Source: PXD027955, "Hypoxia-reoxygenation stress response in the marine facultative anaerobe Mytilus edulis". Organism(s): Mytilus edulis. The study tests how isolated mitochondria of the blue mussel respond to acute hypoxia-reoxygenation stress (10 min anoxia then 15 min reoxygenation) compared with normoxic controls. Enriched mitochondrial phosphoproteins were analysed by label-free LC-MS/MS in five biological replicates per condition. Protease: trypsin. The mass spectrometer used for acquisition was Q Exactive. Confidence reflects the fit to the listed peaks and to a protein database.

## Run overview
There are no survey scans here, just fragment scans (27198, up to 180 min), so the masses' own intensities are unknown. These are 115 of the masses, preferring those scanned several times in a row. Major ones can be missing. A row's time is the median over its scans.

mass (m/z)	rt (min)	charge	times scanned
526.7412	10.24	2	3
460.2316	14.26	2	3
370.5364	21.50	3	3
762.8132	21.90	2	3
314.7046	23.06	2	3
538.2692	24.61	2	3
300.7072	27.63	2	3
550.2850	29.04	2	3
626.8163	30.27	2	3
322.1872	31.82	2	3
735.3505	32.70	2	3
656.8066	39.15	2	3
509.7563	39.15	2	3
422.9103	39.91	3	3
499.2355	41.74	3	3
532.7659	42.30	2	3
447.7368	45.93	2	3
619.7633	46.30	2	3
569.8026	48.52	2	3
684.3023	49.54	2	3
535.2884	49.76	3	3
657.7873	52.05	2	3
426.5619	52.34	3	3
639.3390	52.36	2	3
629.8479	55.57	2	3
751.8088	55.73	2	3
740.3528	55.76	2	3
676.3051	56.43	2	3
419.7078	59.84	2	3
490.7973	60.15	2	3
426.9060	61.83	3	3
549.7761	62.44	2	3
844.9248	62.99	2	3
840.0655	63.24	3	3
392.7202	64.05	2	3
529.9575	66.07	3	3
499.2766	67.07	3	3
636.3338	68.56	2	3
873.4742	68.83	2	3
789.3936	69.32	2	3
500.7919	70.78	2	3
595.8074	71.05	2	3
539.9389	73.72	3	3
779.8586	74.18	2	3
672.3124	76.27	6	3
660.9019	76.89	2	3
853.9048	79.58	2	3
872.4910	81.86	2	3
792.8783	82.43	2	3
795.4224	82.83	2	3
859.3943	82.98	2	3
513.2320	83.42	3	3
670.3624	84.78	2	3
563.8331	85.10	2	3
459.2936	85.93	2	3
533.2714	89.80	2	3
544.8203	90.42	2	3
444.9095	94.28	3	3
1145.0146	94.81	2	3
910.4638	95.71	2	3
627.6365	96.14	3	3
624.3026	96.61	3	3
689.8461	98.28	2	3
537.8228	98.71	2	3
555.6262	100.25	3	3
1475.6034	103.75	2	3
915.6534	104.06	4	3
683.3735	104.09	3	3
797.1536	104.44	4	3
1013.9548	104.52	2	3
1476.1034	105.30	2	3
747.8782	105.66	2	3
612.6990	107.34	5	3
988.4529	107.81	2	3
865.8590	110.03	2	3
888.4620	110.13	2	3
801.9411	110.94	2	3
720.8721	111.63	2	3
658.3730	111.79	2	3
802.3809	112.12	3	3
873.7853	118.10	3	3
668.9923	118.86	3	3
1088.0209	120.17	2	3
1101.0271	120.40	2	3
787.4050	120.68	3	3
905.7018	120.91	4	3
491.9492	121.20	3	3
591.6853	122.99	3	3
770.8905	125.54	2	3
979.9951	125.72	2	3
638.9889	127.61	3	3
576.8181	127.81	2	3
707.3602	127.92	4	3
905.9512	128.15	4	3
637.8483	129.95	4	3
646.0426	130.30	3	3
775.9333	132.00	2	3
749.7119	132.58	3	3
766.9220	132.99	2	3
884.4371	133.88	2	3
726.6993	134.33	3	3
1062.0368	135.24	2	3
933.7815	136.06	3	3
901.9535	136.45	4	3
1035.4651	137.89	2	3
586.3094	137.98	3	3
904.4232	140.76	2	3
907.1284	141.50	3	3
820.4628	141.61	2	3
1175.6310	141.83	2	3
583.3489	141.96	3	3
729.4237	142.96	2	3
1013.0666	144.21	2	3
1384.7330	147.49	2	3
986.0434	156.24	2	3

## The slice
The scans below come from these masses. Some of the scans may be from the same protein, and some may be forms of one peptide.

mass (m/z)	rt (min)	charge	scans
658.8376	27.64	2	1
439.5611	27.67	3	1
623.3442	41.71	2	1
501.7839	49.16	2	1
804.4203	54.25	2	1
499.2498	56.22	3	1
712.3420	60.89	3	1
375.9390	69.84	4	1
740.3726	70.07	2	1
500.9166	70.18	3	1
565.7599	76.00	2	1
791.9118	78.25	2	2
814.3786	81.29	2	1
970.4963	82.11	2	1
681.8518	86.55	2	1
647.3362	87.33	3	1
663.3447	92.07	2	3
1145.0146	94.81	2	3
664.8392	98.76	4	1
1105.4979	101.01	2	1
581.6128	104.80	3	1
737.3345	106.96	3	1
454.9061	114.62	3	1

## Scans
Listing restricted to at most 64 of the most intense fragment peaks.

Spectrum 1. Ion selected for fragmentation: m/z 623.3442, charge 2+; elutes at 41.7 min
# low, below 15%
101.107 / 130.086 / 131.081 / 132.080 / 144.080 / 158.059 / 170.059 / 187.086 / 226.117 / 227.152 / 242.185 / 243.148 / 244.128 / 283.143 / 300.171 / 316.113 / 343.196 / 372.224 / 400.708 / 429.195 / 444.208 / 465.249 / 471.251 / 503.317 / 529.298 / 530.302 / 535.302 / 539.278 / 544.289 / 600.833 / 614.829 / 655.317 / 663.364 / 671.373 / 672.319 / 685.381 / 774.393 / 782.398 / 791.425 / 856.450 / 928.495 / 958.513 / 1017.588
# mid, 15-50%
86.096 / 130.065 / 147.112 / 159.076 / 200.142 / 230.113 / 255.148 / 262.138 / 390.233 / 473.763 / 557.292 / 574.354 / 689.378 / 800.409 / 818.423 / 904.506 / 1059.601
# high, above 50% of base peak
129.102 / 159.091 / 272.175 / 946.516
Candidates, best first: {"WLKEDALKDK": "99%"}
From: HSP90B (MEDL_30224, A0A8S3SEB5)
Ions assigned: 129.10 [y1-H2O]; 946.52 [y8]; 272.18 [a2]; 159.09 [imm W]; 818.42 [y7]; 262.14 [y2]; 1059.60 [y9]; 473.76 [y8++]; 147.11 [y1]; 574.35 [y5]; 689.38 [y6]; 86.10 [imm L/I]; 390.23 [y3]; 800.41 [y7-H2O]; 530.30 [y9++]; 242.19 [int. LK]; 300.17 [b2]; 130.09 [y1-NH3]; 316.11 [int. EDA]; 503.32 [y4]; 244.13 [y2-H2O]; 465.25 [y8-NH3++]; 614.83 [precursor-NH3++]; 372.22 [y3-H2O]; 444.21 [int. KEDA]; 429.20 [int. EDAL]; 101.11 [imm K]; 671.37 [y6-H2O]; 400.71 [y7-H2O++]; 856.45 [b7]
Likely interfering peptide: SAALIQQSTTVK (2+), giving 159.08 [b2]; 230.11 [b3]; 343.20 [b4]; 663.36 [y6]; 791.43 [y7]; 904.51 [y8]; 1017.59 [y9]

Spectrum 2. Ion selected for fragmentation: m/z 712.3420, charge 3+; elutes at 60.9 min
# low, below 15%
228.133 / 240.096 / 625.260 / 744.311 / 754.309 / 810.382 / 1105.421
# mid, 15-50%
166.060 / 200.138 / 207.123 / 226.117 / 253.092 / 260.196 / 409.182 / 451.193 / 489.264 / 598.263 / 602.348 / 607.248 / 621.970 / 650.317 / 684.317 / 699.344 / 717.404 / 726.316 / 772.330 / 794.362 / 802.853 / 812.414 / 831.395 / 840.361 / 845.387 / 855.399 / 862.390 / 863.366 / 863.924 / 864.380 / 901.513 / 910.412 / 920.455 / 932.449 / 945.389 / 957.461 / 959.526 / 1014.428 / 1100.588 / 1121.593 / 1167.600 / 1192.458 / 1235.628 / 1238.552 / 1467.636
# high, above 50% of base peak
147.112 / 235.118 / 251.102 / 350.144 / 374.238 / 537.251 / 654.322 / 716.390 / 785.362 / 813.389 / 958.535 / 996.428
Candidates, best first: {"SSPHDTFQNYGK(cam)NIDNIK": "90%"}
From: HSP90B (MEDL_30224, A0A8S3SEB5)
Ions assigned: 958.54 [y8]; 716.39 [y6]; 147.11 [y1]; 654.32 [y16+++]; 350.14 [int. PHD]; 374.24 [y3]; 996.43 [b9-H2O]; 621.97 [y15+++]; 489.26 [y4]; 726.32 [int. PHDTFQ]; 1121.59 [y9]; 1235.63 [y10]; 598.26 [int. PHDTF]; 602.35 [y5]; 607.25 [b6-H2O]; 863.92 [y14++]; 932.45 [y15++]; 1014.43 [b9]; 260.20 [y2]; 855.40 [y14-NH3++]; 901.51 [y7]; 451.19 [int. PHDT]; 772.33 [b7]; 409.18 [b4]; 625.26 [b6]; 754.31 [b7-H2O]

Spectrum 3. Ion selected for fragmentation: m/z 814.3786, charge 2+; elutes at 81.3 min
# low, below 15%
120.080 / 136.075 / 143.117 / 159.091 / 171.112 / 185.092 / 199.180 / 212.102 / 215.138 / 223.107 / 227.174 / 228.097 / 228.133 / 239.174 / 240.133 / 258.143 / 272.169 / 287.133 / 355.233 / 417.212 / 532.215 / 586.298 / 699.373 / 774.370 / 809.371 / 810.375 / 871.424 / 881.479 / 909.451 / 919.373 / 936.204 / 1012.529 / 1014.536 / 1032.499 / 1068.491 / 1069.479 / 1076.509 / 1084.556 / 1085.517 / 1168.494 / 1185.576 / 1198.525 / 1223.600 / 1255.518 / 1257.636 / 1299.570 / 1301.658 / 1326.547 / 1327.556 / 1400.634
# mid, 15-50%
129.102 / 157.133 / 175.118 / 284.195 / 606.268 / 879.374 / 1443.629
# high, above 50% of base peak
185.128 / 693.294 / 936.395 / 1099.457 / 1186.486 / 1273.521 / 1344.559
Candidates, best first: {"ALVASSYGWSGNMER": "99%"}
From: HSP90B (MEDL_30224, A0A8S3SEB5)
Ions assigned: 936.40 [y8]; 1273.52 [y11]; 1344.56 [y12]; 185.13 [b2]; 1099.46 [y9]; 1186.49 [y10]; 693.29 [y6]; 157.13 [a2]; 284.20 [b3]; 879.37 [y7]; 175.12 [y1]; 606.27 [y5]; 1443.63 [y13]; 136.08 [imm Y]; 240.13 [int. VAS-H2O]; 355.23 [b4]; 171.11 [int. VA]; 1327.56 [y12-H2O isotope]; 159.09 [imm W]; 919.37 [y8-NH3]; 1326.55 [y12-H2O]; 258.14 [int. VAS]; 532.22 [y4-NH3]; 1255.52 [y11-H2O]; 143.12 [int. VA-CO]; 287.13 [y2-NH3]

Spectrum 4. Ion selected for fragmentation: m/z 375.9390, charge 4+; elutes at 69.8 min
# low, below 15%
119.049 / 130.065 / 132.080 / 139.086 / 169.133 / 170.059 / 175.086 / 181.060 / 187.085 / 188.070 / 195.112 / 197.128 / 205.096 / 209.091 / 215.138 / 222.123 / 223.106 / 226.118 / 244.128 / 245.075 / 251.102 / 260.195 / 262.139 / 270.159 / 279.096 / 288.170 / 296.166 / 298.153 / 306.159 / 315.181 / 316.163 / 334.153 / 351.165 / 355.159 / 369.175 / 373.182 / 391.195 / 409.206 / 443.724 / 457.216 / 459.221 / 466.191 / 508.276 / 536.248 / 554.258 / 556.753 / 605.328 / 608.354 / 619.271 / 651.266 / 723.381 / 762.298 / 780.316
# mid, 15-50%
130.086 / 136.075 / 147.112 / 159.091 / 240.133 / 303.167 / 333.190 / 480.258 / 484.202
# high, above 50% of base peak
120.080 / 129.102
Candidates, best first: {"IEKEDYDKFWK": "99%"}
From: HSP90B (MEDL_30224, A0A8S3SEB5)
Ions assigned: 129.10 [y1-H2O]; 120.08 [imm F]; 136.08 [imm Y]; 159.09 [imm W]; 147.11 [y1]; 130.09 [y1-NH3]; 333.19 [y2]; 480.26 [y3]; 723.38 [y5]; 608.35 [y4]; 556.75 [y8-H2O++]; 316.16 [y2-NH3]; 443.72 [y6++]; 296.17 [y4-NH3++]; 391.20 [int. DKF]; 554.26 [int. YDKF]; 315.18 [y2-H2O]; 215.14 [a2]

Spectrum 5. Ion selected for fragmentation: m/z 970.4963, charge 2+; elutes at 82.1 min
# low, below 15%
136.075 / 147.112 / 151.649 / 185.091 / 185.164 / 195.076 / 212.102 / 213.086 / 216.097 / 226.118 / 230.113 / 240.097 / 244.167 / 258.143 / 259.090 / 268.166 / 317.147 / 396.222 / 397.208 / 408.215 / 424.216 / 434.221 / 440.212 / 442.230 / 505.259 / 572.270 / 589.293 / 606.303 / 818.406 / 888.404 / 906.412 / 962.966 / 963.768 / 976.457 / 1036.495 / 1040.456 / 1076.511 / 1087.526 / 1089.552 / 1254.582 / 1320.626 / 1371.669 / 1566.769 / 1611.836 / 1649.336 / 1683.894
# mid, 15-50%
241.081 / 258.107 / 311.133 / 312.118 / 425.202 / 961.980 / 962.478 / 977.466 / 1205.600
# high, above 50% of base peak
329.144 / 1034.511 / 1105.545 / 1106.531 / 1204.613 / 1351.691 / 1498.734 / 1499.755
Candidates, best first: {"QEAIFFVAGTSREEVEK": "90%"}
From: HSP90B (MEDL_30224, A0A8S3SEB5)
Ions assigned: 1105.55 [y10]; 1498.73 [y13]; 329.14 [b3]; 1351.69 [y12]; 1034.51 [y9]; 1204.61 [y11]; 962.48 [precursor-NH3++ isotope]; 258.11 [b2]; 311.13 [b3-H2O]; 312.12 [b3-NH3]; 241.08 [b2-NH3]; 961.98 [precursor-NH3++]; 425.20 [b4-NH3]; 442.23 [b4]; 230.11 [a2]; 572.27 [b5-NH3]; 424.22 [b4-H2O]; 147.11 [y1]; 1611.84 [y14]; 589.29 [b5]; 1087.53 [y10-H2O]; 240.10 [b2-H2O]; 317.15 [int. AGTS]; 258.14 [y2-H2O]; 818.41 [b7-NH3]; 259.09 [int. EE]

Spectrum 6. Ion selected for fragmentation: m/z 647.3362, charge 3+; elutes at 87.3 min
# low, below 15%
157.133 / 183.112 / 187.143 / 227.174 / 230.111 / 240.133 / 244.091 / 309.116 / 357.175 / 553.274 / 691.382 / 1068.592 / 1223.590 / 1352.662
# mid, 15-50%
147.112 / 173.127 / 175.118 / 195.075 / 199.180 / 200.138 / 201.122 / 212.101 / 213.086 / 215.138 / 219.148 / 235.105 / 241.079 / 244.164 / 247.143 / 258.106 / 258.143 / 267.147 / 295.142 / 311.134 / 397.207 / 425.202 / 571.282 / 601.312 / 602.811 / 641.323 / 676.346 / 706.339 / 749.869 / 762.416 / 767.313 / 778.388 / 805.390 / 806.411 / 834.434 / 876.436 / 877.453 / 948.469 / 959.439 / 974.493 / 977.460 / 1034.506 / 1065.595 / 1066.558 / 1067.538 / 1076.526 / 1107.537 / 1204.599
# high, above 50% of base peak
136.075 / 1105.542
Same neutral mass as scan 5, at another charge, but 5 min later. The peaks in common include scan 5's b2, y1, y9, y10 and y11.
Candidates, best first: {"QEAIFFVAGTSREEVEK": "90%"}
From: HSP90B (MEDL_30224, A0A8S3SEB5)
Ions assigned: 1105.54 [y10]; 1034.51 [y9]; 749.87 [y13++]; 147.11 [y1]; 602.81 [y11++]; 676.35 [y12++]; 1204.60 [y11]; 258.14 [y2-H2O]; 641.32 [precursor-H2O+++]; 311.13 [b3-H2O]; 876.44 [y7]; 425.20 [b4-NH3]; 806.41 [y14++]; 258.11 [b2]; 571.28 [b5-H2O]; 241.08 [b2-NH3]; 553.27 [y10++]; 230.11 [a2]

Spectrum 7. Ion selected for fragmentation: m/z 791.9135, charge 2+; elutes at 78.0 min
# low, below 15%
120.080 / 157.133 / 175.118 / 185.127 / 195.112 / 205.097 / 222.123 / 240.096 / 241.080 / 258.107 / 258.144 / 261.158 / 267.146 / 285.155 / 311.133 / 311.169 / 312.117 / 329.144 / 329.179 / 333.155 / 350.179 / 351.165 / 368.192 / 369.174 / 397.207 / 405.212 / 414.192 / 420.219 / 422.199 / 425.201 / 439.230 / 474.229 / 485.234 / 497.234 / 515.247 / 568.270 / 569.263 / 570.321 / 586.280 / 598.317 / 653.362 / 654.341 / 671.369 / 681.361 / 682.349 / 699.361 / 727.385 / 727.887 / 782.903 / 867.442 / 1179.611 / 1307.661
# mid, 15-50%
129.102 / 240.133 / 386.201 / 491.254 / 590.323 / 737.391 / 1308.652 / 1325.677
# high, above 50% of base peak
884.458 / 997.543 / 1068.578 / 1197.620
Candidates, best first: {"EKQEAIFFVAGTSR": "99%"}
From: HSP90B (MEDL_30224, A0A8S3SEB5)
Ions assigned: 884.46 [y8]; 1068.58 [y10]; 997.54 [y9]; 1197.62 [y11]; 1325.68 [y12]; 737.39 [y7]; 240.13 [b2-H2O]; 590.32 [y6]; 491.25 [y5]; 386.20 [b3]; 1308.65 [y12-NH3]; 420.22 [y4]; 568.27 [b5-H2O]; 329.14 [int. QEA]; 368.19 [b3-H2O]; 258.14 [b2]; 258.11 [int. QE]; 175.12 [y1]; 497.23 [b4-H2O]; 654.34 [y12-H2O++]; 586.28 [b5]; 1179.61 [y11-H2O]; 699.36 [b6]; 120.08 [imm F]; 474.23 [y5-NH3]; 1307.66 [y12-H2O]; 369.17 [b3-NH3]; 311.13 [int. QEA-H2O]; 240.10 [int. QE-H2O]; 727.89 [y13++ isotope]; 727.39 [y13++]; 782.90 [precursor-H2O++]; 515.25 [b4]; 671.37 [a6]; 185.13 [int. AI]; 329.18 [int. VAGT]; 157.13 [int. AI-CO]; 261.16 [int. IF]

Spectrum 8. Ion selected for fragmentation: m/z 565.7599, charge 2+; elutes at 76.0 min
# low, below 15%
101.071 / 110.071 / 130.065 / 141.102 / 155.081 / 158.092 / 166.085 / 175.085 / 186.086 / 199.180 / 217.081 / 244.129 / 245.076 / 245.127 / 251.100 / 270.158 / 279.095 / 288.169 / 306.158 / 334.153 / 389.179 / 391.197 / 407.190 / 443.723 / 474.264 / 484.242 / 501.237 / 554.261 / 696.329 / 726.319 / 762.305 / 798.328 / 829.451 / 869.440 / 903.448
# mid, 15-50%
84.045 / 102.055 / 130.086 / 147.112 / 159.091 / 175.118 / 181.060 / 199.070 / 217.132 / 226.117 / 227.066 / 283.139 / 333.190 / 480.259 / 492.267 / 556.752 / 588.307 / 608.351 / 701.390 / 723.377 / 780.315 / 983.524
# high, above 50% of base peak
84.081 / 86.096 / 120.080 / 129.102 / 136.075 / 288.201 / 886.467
Against scan 4, the neutral mass is about 370.22 Da lighter. Shared peaks include that scan's y1, y2, y3, y4, y5 and y6++.
Candidates, best first: {"EDYDKFWK": "99%"}
From: HSP90B (MEDL_30224, A0A8S3SEB5)
Ions assigned: 136.08 [imm Y]; 129.10 [y1-H2O]; 84.08 [imm K-NH3]; 120.08 [imm F]; 147.11 [y1]; 130.09 [y1-NH3]; 159.09 [imm W]; 84.05 [imm E-H2O]; 333.19 [y2]; 480.26 [y3]; 780.32 [b6-H2O]; 102.06 [a1]; 556.75 [precursor-H2O++]; 723.38 [y5]; 227.07 [b2-H2O]; 608.35 [y4]; 554.26 [int. YDKF]; 217.08 [a2]; 245.08 [b2]; 443.72 [y6++]; 407.19 [int. YDK]; 391.20 [int. DKF]; 501.24 [y7++]; 798.33 [b6]

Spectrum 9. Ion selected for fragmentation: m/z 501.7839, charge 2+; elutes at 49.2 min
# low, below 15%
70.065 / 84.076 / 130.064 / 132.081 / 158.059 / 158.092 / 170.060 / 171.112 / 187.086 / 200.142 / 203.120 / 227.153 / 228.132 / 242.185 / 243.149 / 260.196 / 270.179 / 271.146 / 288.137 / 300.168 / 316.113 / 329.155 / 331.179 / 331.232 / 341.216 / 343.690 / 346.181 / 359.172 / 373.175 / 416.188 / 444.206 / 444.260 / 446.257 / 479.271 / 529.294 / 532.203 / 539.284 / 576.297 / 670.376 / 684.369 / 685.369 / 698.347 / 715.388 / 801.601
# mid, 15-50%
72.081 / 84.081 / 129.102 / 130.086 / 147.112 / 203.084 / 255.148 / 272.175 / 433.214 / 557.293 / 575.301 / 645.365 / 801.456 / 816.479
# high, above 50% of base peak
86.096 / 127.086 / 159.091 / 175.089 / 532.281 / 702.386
Relative to scan 1, this peptide measures about 243.12 Da lighter. Shared peaks include that scan's b2 and y1. Shifted by that mass: scan 1's y4 to 260.20 (y2 here), y5 to 331.23 (y3 here), y6 to 446.26 (y4 here), y7 to 575.30 (y5 here), y9 to 816.48 (y7 here).
Candidates, best first: {"WLKEDALK": "99%"}
From: HSP90B (MEDL_30224, A0A8S3SEB5)
Ions assigned: 159.09 [imm W]; 86.10 [imm L/I]; 129.10 [y1-H2O]; 84.08 [imm K-NH3]; 147.11 [y1]; 272.18 [a2]; 816.48 [y7]; 130.09 [y1-NH3]; 557.29 [y5-H2O]; 575.30 [y5]; 331.23 [y3]; 446.26 [y4]; 316.11 [int. EDA]; 260.20 [y2]; 300.17 [b2]; 444.21 [int. KEDA]; 242.19 [y2-H2O]; 343.69 [y6-NH3++]
Likely interfering peptide: AMVGIVSGGGR (2+), giving 203.08 [b2]; 346.18 [y4]; 359.17 [b4]; 433.21 [y5]; 532.28 [y6]; 645.37 [y7]; 702.39 [y8]; 801.46 [y9]

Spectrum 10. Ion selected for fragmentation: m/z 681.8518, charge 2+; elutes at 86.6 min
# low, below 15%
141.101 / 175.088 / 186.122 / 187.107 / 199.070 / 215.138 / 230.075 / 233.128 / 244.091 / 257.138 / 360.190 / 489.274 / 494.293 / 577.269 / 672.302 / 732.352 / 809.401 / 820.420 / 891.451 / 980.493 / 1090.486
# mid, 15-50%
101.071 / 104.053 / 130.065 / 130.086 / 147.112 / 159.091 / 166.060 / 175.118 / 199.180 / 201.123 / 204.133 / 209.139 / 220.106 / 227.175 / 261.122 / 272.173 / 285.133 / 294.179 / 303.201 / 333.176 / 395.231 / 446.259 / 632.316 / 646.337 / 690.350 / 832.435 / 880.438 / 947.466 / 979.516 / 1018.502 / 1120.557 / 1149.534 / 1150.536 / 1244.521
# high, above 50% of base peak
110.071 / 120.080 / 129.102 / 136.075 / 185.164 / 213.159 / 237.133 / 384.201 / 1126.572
Candidates, best first: {"VHFVAEGEVTFK": "90%"}
From: HSP90B (MEDL_30224, A0A8S3SEB5)
Ions assigned: 237.13 [b2]; 129.10 [y1-H2O]; 110.07 [imm H]; 384.20 [b3]; 120.08 [imm F]; 1126.57 [y10]; 147.11 [y1]; 979.52 [y9]; 880.44 [y8]; 130.09 [y1-NH3]; 395.23 [y3]; 209.14 [a2]; 333.18 [b6-H2O++]; 632.32 [y11++]; 294.18 [y2]; 494.29 [y4]; 809.40 [y7]

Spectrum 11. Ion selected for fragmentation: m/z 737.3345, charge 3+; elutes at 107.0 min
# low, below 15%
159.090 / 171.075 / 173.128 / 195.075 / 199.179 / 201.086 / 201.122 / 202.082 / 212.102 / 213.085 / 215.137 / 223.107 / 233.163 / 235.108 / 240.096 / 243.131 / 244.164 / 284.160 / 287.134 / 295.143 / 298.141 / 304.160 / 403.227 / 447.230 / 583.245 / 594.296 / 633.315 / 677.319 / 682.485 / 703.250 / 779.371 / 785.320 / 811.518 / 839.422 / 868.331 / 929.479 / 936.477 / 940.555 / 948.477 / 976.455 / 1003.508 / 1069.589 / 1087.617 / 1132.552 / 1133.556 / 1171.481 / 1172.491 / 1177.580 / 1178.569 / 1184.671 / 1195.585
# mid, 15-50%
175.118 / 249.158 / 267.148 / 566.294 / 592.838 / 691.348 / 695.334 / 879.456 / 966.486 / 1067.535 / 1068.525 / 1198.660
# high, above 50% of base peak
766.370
Candidates, best first: {"FFSSNSDTEQTSLAEYVER": "99%"}
From: HSP90B (MEDL_30224, A0A8S3SEB5)
Ions assigned: 766.37 [y6]; 966.49 [y8]; 695.33 [y5]; 879.46 [y7]; 267.15 [a2]; 566.29 [y4]; 175.12 [y1]; 1067.54 [y9]; 295.14 [b2]; 173.13 [int. SL-CO]; 403.23 [y3]; 1178.57 [y10-NH3]; 1195.59 [y10]; 304.16 [y2]; 201.12 [int. SL]; 948.48 [y8-H2O]; 201.09 [int. AE]; 1177.58 [y10-H2O]; 677.32 [y5-H2O]; 235.11 [int. FS]; 202.08 [int. SN]; 287.13 [y2-NH3]; 583.25 [b5]

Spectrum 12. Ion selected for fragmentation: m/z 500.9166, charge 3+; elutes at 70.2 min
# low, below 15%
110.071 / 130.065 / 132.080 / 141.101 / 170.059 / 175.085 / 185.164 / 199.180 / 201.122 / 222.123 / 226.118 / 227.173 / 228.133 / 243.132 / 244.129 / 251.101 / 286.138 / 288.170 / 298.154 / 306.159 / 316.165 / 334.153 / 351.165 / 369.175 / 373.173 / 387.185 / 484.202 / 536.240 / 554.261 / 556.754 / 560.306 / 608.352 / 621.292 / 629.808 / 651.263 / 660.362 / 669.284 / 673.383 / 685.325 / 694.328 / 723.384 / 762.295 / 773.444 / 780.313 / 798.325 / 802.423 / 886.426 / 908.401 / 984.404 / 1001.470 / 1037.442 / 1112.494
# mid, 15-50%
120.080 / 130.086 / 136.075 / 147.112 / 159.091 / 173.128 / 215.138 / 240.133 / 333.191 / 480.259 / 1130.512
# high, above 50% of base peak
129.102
Same neutral mass as scan 4, in a different charge state and at about the same time. Shared peaks include scan 4's y1, y2, y3, y4 and y5.
Candidates, best first: {"IEKEDYDKFWK": "99%"}
From: HSP90B (MEDL_30224, A0A8S3SEB5)
Ions assigned: 129.10 [y1-H2O]; 136.08 [imm Y]; 147.11 [y1]; 215.14 [a2]; 130.09 [y1-NH3]; 333.19 [y2]; 159.09 [imm W]; 120.08 [imm F]; 480.26 [y3]; 1130.51 [y8]; 608.35 [y4]; 1001.47 [y7]; 629.81 [y9++]; 723.38 [y5]; 685.33 [y10-H2O++]; 1112.49 [y8-H2O]; 243.13 [b2]; 244.13 [int. DK]; 694.33 [y10++]; 306.16 [int. FW-CO]; 621.29 [y9-NH3++]; 334.15 [int. FW]; 316.17 [y2-NH3]; 369.18 [int. EKE-H2O]; 554.26 [int. YDKF]; 373.17 [int. KED]; 556.75 [y8-H2O++]; 387.19 [int. EKE]

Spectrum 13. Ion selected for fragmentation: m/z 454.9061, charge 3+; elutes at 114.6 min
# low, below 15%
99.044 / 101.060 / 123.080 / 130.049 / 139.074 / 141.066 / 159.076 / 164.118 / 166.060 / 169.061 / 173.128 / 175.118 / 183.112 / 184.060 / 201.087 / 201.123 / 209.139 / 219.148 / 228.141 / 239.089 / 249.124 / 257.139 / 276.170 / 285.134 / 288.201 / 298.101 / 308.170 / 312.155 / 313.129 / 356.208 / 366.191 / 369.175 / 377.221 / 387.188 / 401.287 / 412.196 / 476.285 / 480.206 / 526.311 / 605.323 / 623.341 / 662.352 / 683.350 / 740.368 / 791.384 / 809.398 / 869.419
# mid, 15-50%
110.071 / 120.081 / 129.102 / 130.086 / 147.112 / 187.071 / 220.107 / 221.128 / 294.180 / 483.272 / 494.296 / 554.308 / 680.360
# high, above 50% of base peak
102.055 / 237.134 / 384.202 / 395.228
The same neutral mass as scan 10, in a different charge state, but 28 min later. Shared peaks include that scan's b2, b3, y1, y2, y3, y4 and y7.
Candidates, best first: {"VHFVAEGEVTFK": "99%"}
From: HSP90B (MEDL_30224, A0A8S3SEB5)
Ions assigned: 384.20 [b3]; 237.13 [b2]; 102.06 [imm E]; 395.23 [y3]; 294.18 [y2]; 120.08 [imm F]; 147.11 [y1]; 483.27 [b4]; 494.30 [y4]; 680.36 [y6]; 110.07 [imm H]; 129.10 [y1-H2O]; 554.31 [b5]; 221.13 [int. TF-CO]; 130.09 [y1-NH3]; 187.07 [int. EG]; 285.13 [int. HF]; 791.38 [y7-H2O]; 183.11 [int. VT-H2O]; 366.19 [b3-H2O]; 201.12 [int. VT]; 526.31 [a5]; 159.08 [int. EG-CO]; 169.06 [int. EG-H2O]; 809.40 [y7]; 356.21 [a3]; 209.14 [a2]; 740.37 [b7]; 623.34 [y5]; 173.13 [int. VT-CO]; 201.09 [int. AE]; 276.17 [y2-H2O]; 387.19 [int. GEVT]; 605.32 [y5-H2O]; 257.14 [int. HF-CO]; 476.29 [y4-H2O]; 662.35 [y6-H2O]; 249.12 [int. TF]; 377.22 [y3-H2O]; 683.35 [b6]; 869.42 [b8]

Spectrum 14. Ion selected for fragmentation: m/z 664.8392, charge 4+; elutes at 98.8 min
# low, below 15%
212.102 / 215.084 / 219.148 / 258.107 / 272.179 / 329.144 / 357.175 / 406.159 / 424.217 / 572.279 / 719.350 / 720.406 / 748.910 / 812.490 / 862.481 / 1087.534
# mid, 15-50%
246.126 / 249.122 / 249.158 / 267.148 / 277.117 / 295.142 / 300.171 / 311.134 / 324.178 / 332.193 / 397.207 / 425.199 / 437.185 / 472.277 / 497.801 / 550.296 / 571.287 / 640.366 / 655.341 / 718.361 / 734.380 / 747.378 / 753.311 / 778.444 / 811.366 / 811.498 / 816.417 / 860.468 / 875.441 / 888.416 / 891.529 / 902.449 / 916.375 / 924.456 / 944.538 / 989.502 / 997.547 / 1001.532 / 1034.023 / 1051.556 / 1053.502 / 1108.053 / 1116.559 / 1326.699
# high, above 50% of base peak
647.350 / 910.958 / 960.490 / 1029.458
Candidates, best first: {"QEAIFFVAGTSREEVEKSPFVER picked at isotope +1": "90%"}
From: HSP90B (MEDL_30224, A0A8S3SEB5)
Ions assigned: 910.96 [y16++]; 647.35 [y5]; 960.49 [y17++]; 875.44 [y15++]; 734.38 [y6]; 550.30 [y4]; 571.29 [b5-H2O]; 1034.02 [y18++]; 324.18 [y5++]; 902.45 [y16-NH3++]; 332.19 [int. AIF]; 425.20 [b4-NH3]; 311.13 [b3-H2O]; 424.22 [b4-H2O]; 862.48 [y7]; 258.11 [b2]; 329.14 [b3]

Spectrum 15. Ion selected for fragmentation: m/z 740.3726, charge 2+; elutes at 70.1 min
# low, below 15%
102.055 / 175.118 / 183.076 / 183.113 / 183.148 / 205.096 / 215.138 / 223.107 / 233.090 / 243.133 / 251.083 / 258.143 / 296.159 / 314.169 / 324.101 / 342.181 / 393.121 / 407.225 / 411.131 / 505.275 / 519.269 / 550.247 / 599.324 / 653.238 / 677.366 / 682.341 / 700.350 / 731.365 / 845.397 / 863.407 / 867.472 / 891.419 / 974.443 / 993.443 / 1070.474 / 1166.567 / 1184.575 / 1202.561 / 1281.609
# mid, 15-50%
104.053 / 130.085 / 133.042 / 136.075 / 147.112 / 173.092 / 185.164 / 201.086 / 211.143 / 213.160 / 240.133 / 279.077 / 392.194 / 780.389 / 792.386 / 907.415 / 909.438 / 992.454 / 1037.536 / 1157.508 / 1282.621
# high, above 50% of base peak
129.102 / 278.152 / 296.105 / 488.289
Candidates, best first: {"EALEKEYEPLMK": "99%"}
From: HSP90B (MEDL_30224, A0A8S3SEB5)
Ions assigned: 129.10 [y1-H2O]; 488.29 [y4]; 278.15 [y2]; 147.11 [y1]; 136.08 [imm Y]; 201.09 [b2]; 909.44 [y7]; 240.13 [int. EK-H2O]; 1037.54 [y8]; 130.09 [y1-NH3]; 173.09 [a2]; 780.39 [y6]; 211.14 [int. PL]; 992.45 [b8]; 104.05 [imm M]; 183.15 [int. PL-CO]; 682.34 [b6-H2O]; 1166.57 [y9]; 296.16 [b3-H2O]; 102.06 [a1]; 243.13 [int. LE]; 314.17 [b3]; 731.37 [precursor-H2O++]; 974.44 [b8-H2O]; 550.25 [int. EKEY]; 700.35 [b6]; 845.40 [b7-H2O]; 183.08 [b2-H2O]; 519.27 [y8++]; 891.42 [y7-H2O]; 342.18 [int. PLM]; 599.32 [y5-H2O]; 863.41 [b7]; 258.14 [int. EK]; 215.14 [int. LE-CO]; 1184.58 [b10-H2O]

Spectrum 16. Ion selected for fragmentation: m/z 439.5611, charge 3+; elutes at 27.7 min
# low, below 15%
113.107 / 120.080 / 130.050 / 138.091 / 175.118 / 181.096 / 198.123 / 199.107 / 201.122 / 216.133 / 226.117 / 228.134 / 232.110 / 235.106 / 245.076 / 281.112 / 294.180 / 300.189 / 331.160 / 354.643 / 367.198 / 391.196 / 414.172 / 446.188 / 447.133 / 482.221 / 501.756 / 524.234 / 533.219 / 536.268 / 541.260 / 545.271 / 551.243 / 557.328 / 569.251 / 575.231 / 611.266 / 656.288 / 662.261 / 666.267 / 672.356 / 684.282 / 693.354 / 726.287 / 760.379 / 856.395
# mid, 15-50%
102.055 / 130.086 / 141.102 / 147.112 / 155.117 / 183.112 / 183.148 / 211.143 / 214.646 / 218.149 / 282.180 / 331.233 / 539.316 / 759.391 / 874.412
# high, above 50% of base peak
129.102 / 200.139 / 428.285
Candidates, best first: {"NLSKDSDEPLAK": "99%"}
From: HSP90B (MEDL_30224, A0A8S3SEB5)
Ions assigned: 129.10 [y1-H2O]; 428.29 [y4]; 200.14 [a2]; 218.15 [y2]; 874.41 [y8]; 102.06 [imm E]; 147.11 [y1]; 214.65 [y4++]; 331.23 [y3]; 211.14 [int. PL]; 130.09 [y1-NH3]; 183.15 [int. PL-CO]; 539.32 [y5-H2O]; 282.18 [int. PLA]; 759.39 [y7]; 216.13 [int. SK]; 545.27 [y10++]; 557.33 [y5]; 501.76 [y9++]; 228.13 [b2]; 672.36 [y6]; 331.16 [int. SKD]; 198.12 [int. SK-H2O]; 446.19 [int. KDSD]; 856.40 [y8-H2O]; 536.27 [y10-H2O++]; 447.13 [int. DSDE]; 245.08 [int. DE]; 541.26 [b5-NH3]; 201.12 [y2-NH3]

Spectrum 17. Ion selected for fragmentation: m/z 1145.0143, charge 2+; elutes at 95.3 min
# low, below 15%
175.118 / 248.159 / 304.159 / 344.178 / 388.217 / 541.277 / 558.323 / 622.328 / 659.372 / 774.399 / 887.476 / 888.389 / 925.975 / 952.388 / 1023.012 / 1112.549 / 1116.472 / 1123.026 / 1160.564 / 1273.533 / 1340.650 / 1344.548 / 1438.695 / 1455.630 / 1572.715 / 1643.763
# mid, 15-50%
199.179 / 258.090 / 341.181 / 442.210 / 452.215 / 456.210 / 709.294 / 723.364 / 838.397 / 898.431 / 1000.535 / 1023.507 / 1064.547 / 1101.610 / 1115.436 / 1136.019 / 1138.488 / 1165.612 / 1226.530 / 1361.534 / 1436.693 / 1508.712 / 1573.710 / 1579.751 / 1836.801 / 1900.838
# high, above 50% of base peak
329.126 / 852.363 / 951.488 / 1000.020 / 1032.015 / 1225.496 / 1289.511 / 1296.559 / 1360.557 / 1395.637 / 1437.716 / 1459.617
Candidates, best first: {"LTSSPC(cam)ALVASSYGWSGNM(ox)ER": "99%"}
From: HSP90B (MEDL_30224, A0A8S3SEB5)
Ions assigned: 1360.56 [y12]; 1296.56 [y12-CH4SO]; 1459.62 [y13]; 1289.51 [y11]; 329.13 [int. PC(cam)A]; 1508.71 [y14-CH4SO]; 442.21 [int. PC(cam)AL]; 1136.02 [precursor-H2O++]; 1138.49 [y10-CH4SO]; 709.29 [y6]; 1573.71 [y14 isotope]; 1579.75 [y15-CH4SO]; 1115.44 [y9]; 1900.84 [y17]; 888.39 [y8-CH4SO]; 175.12 [y1]; 1572.72 [y14]; 1643.76 [y15]; 952.39 [y8]; 541.28 [int. PC(cam)ALV]; 304.16 [y2]

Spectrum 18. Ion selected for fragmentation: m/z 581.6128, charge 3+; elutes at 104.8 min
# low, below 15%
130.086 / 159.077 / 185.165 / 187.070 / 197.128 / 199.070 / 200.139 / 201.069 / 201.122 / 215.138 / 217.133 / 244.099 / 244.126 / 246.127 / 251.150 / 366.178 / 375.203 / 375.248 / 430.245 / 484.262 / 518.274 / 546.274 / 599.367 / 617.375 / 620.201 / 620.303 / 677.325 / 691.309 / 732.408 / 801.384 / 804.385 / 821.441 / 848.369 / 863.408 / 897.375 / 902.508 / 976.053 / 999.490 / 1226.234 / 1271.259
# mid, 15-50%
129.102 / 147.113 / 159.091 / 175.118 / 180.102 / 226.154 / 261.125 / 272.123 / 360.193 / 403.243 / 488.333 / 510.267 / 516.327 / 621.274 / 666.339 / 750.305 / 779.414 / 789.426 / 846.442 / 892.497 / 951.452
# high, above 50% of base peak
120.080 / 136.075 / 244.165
Candidates, best first: {"RVFITDNFEDMMPK": "99%"}
From: HSP90B (MEDL_30224, A0A8S3SEB5)
Ions assigned: 120.08 [b2-NH3++]; 244.17 [y2]; 516.33 [b4]; 129.10 [y1-H2O]; 846.44 [b7]; 147.11 [y1]; 488.33 [a4]; 403.24 [b3]; 621.27 [y5]; 226.15 [y2-H2O]; 750.31 [y6]; 617.38 [b5]; 130.09 [y1-NH3]; 375.25 [a3]; 375.20 [y3]; 599.37 [b5-H2O]; 732.41 [b6]; 897.38 [y7]

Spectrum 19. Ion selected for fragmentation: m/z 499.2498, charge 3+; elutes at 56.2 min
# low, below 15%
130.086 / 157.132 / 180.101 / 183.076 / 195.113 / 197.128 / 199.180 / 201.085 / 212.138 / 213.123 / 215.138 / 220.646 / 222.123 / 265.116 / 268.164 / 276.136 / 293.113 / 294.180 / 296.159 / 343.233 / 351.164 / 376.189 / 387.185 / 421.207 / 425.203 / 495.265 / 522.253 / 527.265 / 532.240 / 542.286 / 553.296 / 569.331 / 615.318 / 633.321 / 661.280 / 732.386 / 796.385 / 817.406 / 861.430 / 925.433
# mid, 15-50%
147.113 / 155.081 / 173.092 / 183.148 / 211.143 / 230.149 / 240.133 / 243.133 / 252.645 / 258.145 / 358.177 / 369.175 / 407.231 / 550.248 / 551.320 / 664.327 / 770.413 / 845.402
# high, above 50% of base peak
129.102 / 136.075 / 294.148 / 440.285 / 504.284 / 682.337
Against scan 15, the neutral mass is about 16.00 Da heavier. Recurring here: that scan's b2 and y1. Moved by the same mass, divided by the ion's charge: scan 15's y2 to 294.15, y4 to 504.28, y6 to 796.39, y7 to 925.43, y8++ to 527.27.
Candidates, best first: {"EALEKEYEPLM(ox)K": "99%"}
From: HSP90B (MEDL_30224, A0A8S3SEB5)
Ions assigned: 129.10 [y1-H2O]; 136.08 [imm Y]; 504.28 [y4]; 440.29 [y4-CH4SO]; 294.15 [y2]; 682.34 [b6-H2O]; 240.13 [int. EK-H2O]; 230.15 [y2-CH4SO]; 173.09 [a2]; 358.18 [int. PLM(ox)]; 252.65 [y4++]; 211.14 [int. PL]; 845.40 [b7-H2O]; 407.23 [y3]; 147.11 [y1]; 183.15 [int. PL-CO]; 258.15 [int. EK]; 369.18 [int. EKE-H2O]; 550.25 [int. EKEY]; 243.13 [int. LE]; 343.23 [y3-CH4SO]; 130.09 [y1-NH3]; 296.16 [b3-H2O]; 215.14 [int. LE-CO]; 183.08 [b2-H2O]; 615.32 [y5-H2O]; 861.43 [y7-CH4SO]; 220.65 [y4-CH4SO++]; 569.33 [y5-CH4SO]; 796.39 [y6]; 387.19 [int. EKE]; 421.21 [int. KEY]; 553.30 [b5-H2O]; 925.43 [y7]; 265.12 [int. EY-CO]; 201.09 [b2]; 732.39 [y6-CH4SO]; 527.27 [y8++]; 425.20 [b4-H2O]; 276.14 [y2-H2O]; 293.11 [int. EY]; 633.32 [y5]; 495.27 [y8-CH4SO++]

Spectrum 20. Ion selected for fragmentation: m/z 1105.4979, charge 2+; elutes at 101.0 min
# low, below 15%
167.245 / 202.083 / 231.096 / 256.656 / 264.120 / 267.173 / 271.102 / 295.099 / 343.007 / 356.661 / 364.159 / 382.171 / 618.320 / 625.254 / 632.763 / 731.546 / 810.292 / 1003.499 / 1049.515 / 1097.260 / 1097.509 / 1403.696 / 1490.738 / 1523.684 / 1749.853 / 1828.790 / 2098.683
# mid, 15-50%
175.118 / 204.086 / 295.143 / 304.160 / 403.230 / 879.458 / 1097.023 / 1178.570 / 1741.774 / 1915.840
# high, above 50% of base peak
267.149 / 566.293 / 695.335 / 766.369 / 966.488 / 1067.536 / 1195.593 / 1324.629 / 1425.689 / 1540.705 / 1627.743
Same neutral mass as scan 11, at another charge, but 6 min earlier. Recurring here: that scan's y3, y4, y5, y6, y7, y8, y9 and y10.
Candidates, best first: {"FFSSNSDTEQTSLAEYVER": "99%"}
From: HSP90B (MEDL_30224, A0A8S3SEB5)
Ions assigned: 1195.59 [y10]; 1067.54 [y9]; 1627.74 [y14]; 766.37 [y6]; 966.49 [y8]; 1425.69 [y12]; 1324.63 [y11]; 1540.71 [y13]; 566.29 [y4]; 267.15 [a2]; 695.34 [y5]; 879.46 [y7]; 295.14 [b2]; 403.23 [y3]; 1178.57 [y10-NH3]; 1741.77 [y15]; 1915.84 [y17]; 304.16 [y2]; 175.12 [y1]; 1523.68 [y13-NH3]; 1828.79 [y16]; 1049.52 [y9-H2O]; 364.16 [b3-H2O]; 231.10 [int. TE]; 202.08 [int. SN]; 382.17 [b3]

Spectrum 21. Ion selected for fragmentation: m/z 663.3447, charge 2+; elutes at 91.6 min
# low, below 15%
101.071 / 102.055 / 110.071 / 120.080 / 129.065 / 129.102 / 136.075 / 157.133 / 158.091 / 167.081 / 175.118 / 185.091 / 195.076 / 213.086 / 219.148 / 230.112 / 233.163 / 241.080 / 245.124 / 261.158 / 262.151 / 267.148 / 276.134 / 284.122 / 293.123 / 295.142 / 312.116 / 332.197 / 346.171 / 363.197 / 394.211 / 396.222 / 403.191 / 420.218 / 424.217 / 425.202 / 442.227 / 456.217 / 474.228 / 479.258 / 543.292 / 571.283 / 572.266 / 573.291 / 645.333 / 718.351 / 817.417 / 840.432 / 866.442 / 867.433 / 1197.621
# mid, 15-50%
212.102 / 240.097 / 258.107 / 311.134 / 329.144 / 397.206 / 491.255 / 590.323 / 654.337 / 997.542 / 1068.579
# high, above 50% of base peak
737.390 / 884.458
Relative to scan 7, this peptide measures about 257.14 Da lighter. Recurring here: that scan's y4, y5, y6, y7, y8, y9, y10 and y11. Shifted by that mass: that scan's b4 to 258.11 (b2 here), b5 to 329.14 (b3 here), b6 to 442.23 (b4 here).
Candidates, best first: {"QEAIFFVAGTSR": "99%"}
From: HSP90B (MEDL_30224, A0A8S3SEB5)
Ions assigned: 884.46 [y8]; 737.39 [y7]; 1068.58 [y10]; 590.32 [y6]; 491.26 [y5]; 311.13 [b3-H2O]; 329.14 [b3]; 997.54 [y9]; 258.11 [b2]; 240.10 [b2-H2O]; 654.34 [precursor-H2O++]; 120.08 [imm F]; 230.11 [a2]; 420.22 [y4]; 425.20 [b4-NH3]; 312.12 [b3-NH3]; 424.22 [b4-H2O]; 241.08 [b2-NH3]; 175.12 [y1]; 1197.62 [y11]; 295.14 [int. FF]; 101.07 [a1]; 267.15 [int. FF-CO]; 572.27 [b5-NH3]; 245.12 [y2-NH3]; 571.28 [b5-H2O]; 129.07 [int. AG]; 262.15 [y2]; 866.44 [y8-H2O]; 102.06 [imm E]; 718.35 [b6-H2O]; 403.19 [y4-NH3]; 394.21 [int. FFV]; 573.29 [y6-NH3]; 442.23 [b4]; 233.16 [int. IF-CO]; 332.20 [int. AIF]; 474.23 [y5-NH3]; 158.09 [y1-NH3]; 867.43 [y8-NH3]; 261.16 [int. IF]; 363.20 [y3]; 346.17 [y3-NH3]; 817.42 [b7-H2O]

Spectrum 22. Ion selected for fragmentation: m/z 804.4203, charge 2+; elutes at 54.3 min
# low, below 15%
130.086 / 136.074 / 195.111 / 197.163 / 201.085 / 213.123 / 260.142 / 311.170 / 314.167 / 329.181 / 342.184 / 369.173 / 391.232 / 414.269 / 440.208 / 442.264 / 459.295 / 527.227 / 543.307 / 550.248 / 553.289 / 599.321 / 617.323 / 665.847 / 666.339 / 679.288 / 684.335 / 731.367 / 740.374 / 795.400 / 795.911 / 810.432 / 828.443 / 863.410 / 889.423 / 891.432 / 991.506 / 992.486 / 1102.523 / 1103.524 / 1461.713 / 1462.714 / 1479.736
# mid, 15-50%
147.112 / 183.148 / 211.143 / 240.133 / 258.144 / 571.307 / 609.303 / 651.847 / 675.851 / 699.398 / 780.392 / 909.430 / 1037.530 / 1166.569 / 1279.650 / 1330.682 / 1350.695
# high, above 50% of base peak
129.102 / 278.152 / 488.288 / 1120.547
Against scan 15, the neutral mass is about 128.10 Da heavier. Recurring here: scan 15's y1, y2, y4, y6, y7, y8 and y9. Shifted by that mass: scan 15's b2 to 329.18 (b3 here), b3 to 442.26 (b4 here), b6 to 828.44 (b7 here), b7 to 991.51 (b8 here), b8 to 1120.55 (b9 here).
Candidates, best first: {"KEALEKEYEPLMK": "99%"}
From: HSP90B (MEDL_30224, A0A8S3SEB5)
Ions assigned: 488.29 [y4]; 278.15 [y2]; 129.10 [y1-H2O]; 1120.55 [b9]; 1166.57 [y9]; 1037.53 [y8]; 240.13 [b2-H2O]; 909.43 [y7]; 571.31 [b5]; 1330.68 [b11]; 780.39 [y6]; 147.11 [y1]; 1350.70 [y11]; 211.14 [int. PL]; 183.15 [int. PL-CO]; 258.14 [b2]; 675.85 [y11++]; 609.30 [b10++]; 1279.65 [y10]; 699.40 [b6]; 130.09 [y1-NH3]; 442.26 [b4]; 810.43 [b7-H2O]; 329.18 [b3]; 1479.74 [y12]; 665.85 [b11++]; 414.27 [a4]; 731.37 [b12++]; 891.43 [y7-H2O]; 550.25 [int. EKEY]; 1462.71 [y12-NH3]; 599.32 [y5-H2O]; 260.14 [y2-H2O]; 1461.71 [b12]; 311.17 [b3-H2O]; 795.91 [precursor-NH3++]; 991.51 [b8]; 342.18 [int. PLM]; 828.44 [b7]; 740.37 [y12++]; 1103.52 [b9-NH3]; 391.23 [y3]; 201.09 [int. EA]; 314.17 [int. EAL]; 136.07 [imm Y]; 543.31 [a5]

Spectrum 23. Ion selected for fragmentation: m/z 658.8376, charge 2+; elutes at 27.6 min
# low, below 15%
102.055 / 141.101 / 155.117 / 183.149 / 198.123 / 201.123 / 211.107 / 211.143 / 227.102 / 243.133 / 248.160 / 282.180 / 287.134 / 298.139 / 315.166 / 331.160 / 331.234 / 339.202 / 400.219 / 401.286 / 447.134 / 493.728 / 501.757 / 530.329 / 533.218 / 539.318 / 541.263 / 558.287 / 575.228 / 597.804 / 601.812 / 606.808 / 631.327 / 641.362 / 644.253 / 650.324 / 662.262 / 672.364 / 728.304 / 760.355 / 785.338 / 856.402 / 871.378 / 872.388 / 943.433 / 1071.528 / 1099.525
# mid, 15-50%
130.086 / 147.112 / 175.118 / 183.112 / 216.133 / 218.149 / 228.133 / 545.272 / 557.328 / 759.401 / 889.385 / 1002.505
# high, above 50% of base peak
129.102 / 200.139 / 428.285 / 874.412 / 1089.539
The same neutral mass as scan 16, at another charge and at about the same time. The peaks in common include that scan's y1, y2, y3, y4, y5, y8, y9++ and y10++.
Candidates, best first: {"NLSKDSDEPLAK": "99%"}
From: HSP90B (MEDL_30224, A0A8S3SEB5)
Ions assigned: 200.14 [a2]; 129.10 [y1-H2O]; 428.29 [y4]; 874.41 [y8]; 1089.54 [y10]; 218.15 [y2]; 228.13 [b2]; 147.11 [y1]; 1002.51 [y9]; 216.13 [int. SK]; 889.39 [b8]; 545.27 [y10++]; 130.09 [y1-NH3]; 557.33 [y5]; 539.32 [y5-H2O]; 211.11 [b2-NH3]; 282.18 [int. PLA]; 315.17 [b3]; 501.76 [y9++]; 650.32 [precursor-NH3++]; 211.14 [int. PL]; 183.15 [int. PL-CO]; 856.40 [y8-H2O]; 1099.53 [b10]; 1071.53 [y10-H2O]; 102.06 [imm E]; 541.26 [b5-NH3]; 331.23 [y3]; 601.81 [y11++]; 331.16 [int. SKD]; 871.38 [b8-H2O]; 198.12 [int. SK-H2O]; 558.29 [b5]; 493.73 [b9++]; 447.13 [int. DSDE]; 227.10 [int. EP]; 201.12 [y2-NH3]; 298.14 [b3-NH3]

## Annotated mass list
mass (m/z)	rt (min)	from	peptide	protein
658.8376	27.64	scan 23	NLSKDSDEPLAK	HSP90B (A0A8S3SEB5)
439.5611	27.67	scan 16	NLSKDSDEPLAK	HSP90B (A0A8S3SEB5)
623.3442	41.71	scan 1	WLKEDALKDK	HSP90B (A0A8S3SEB5)
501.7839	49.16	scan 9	WLKEDALK	HSP90B (A0A8S3SEB5)
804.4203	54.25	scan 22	KEALEKEYEPLMK	HSP90B (A0A8S3SEB5)
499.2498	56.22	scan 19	EALEKEYEPLM(ox)K	HSP90B (A0A8S3SEB5)
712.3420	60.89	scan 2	SSPHDTFQNYGK(cam)NIDNIK	HSP90B (A0A8S3SEB5)
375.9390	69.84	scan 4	IEKEDYDKFWK	HSP90B (A0A8S3SEB5)
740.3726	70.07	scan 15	EALEKEYEPLMK	HSP90B (A0A8S3SEB5)
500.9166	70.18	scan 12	IEKEDYDKFWK	HSP90B (A0A8S3SEB5)
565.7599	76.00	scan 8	EDYDKFWK	HSP90B (A0A8S3SEB5)
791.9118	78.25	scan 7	EKQEAIFFVAGTSR	HSP90B (A0A8S3SEB5)
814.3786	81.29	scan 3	ALVASSYGWSGNMER	HSP90B (A0A8S3SEB5)
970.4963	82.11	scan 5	QEAIFFVAGTSREEVEK	HSP90B (A0A8S3SEB5)
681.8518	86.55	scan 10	VHFVAEGEVTFK	HSP90B (A0A8S3SEB5)
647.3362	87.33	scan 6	QEAIFFVAGTSREEVEK	HSP90B (A0A8S3SEB5)
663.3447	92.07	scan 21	QEAIFFVAGTSR	HSP90B (A0A8S3SEB5)
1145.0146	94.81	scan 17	LTSSPC(cam)ALVASSYGWSGNM(ox)ER	HSP90B (A0A8S3SEB5)
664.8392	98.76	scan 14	QEAIFFVAGTSREEVEKSPFVER picked at isotope +1	HSP90B (A0A8S3SEB5)
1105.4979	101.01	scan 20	FFSSNSDTEQTSLAEYVER	HSP90B (A0A8S3SEB5)
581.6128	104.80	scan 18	RVFITDNFEDMMPK	HSP90B (A0A8S3SEB5)
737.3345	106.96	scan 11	FFSSNSDTEQTSLAEYVER	HSP90B (A0A8S3SEB5)
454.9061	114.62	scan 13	VHFVAEGEVTFK	HSP90B (A0A8S3SEB5)

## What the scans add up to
- Scans 1, 2, 3, 4, 5, 6, 7, 8, 9, 10, 11, 12, 13, 14, 15, 16, 17, 18, 19, 20, 21, 22 and 23: 17 peptides of HSP90B (MEDL_30224, A0A8S3SEB5). These scans cover residues 26-49, 57-74, 79-92, 139-149, 175-193, 196-220, 271-293 and 303-323 of its 430 residues.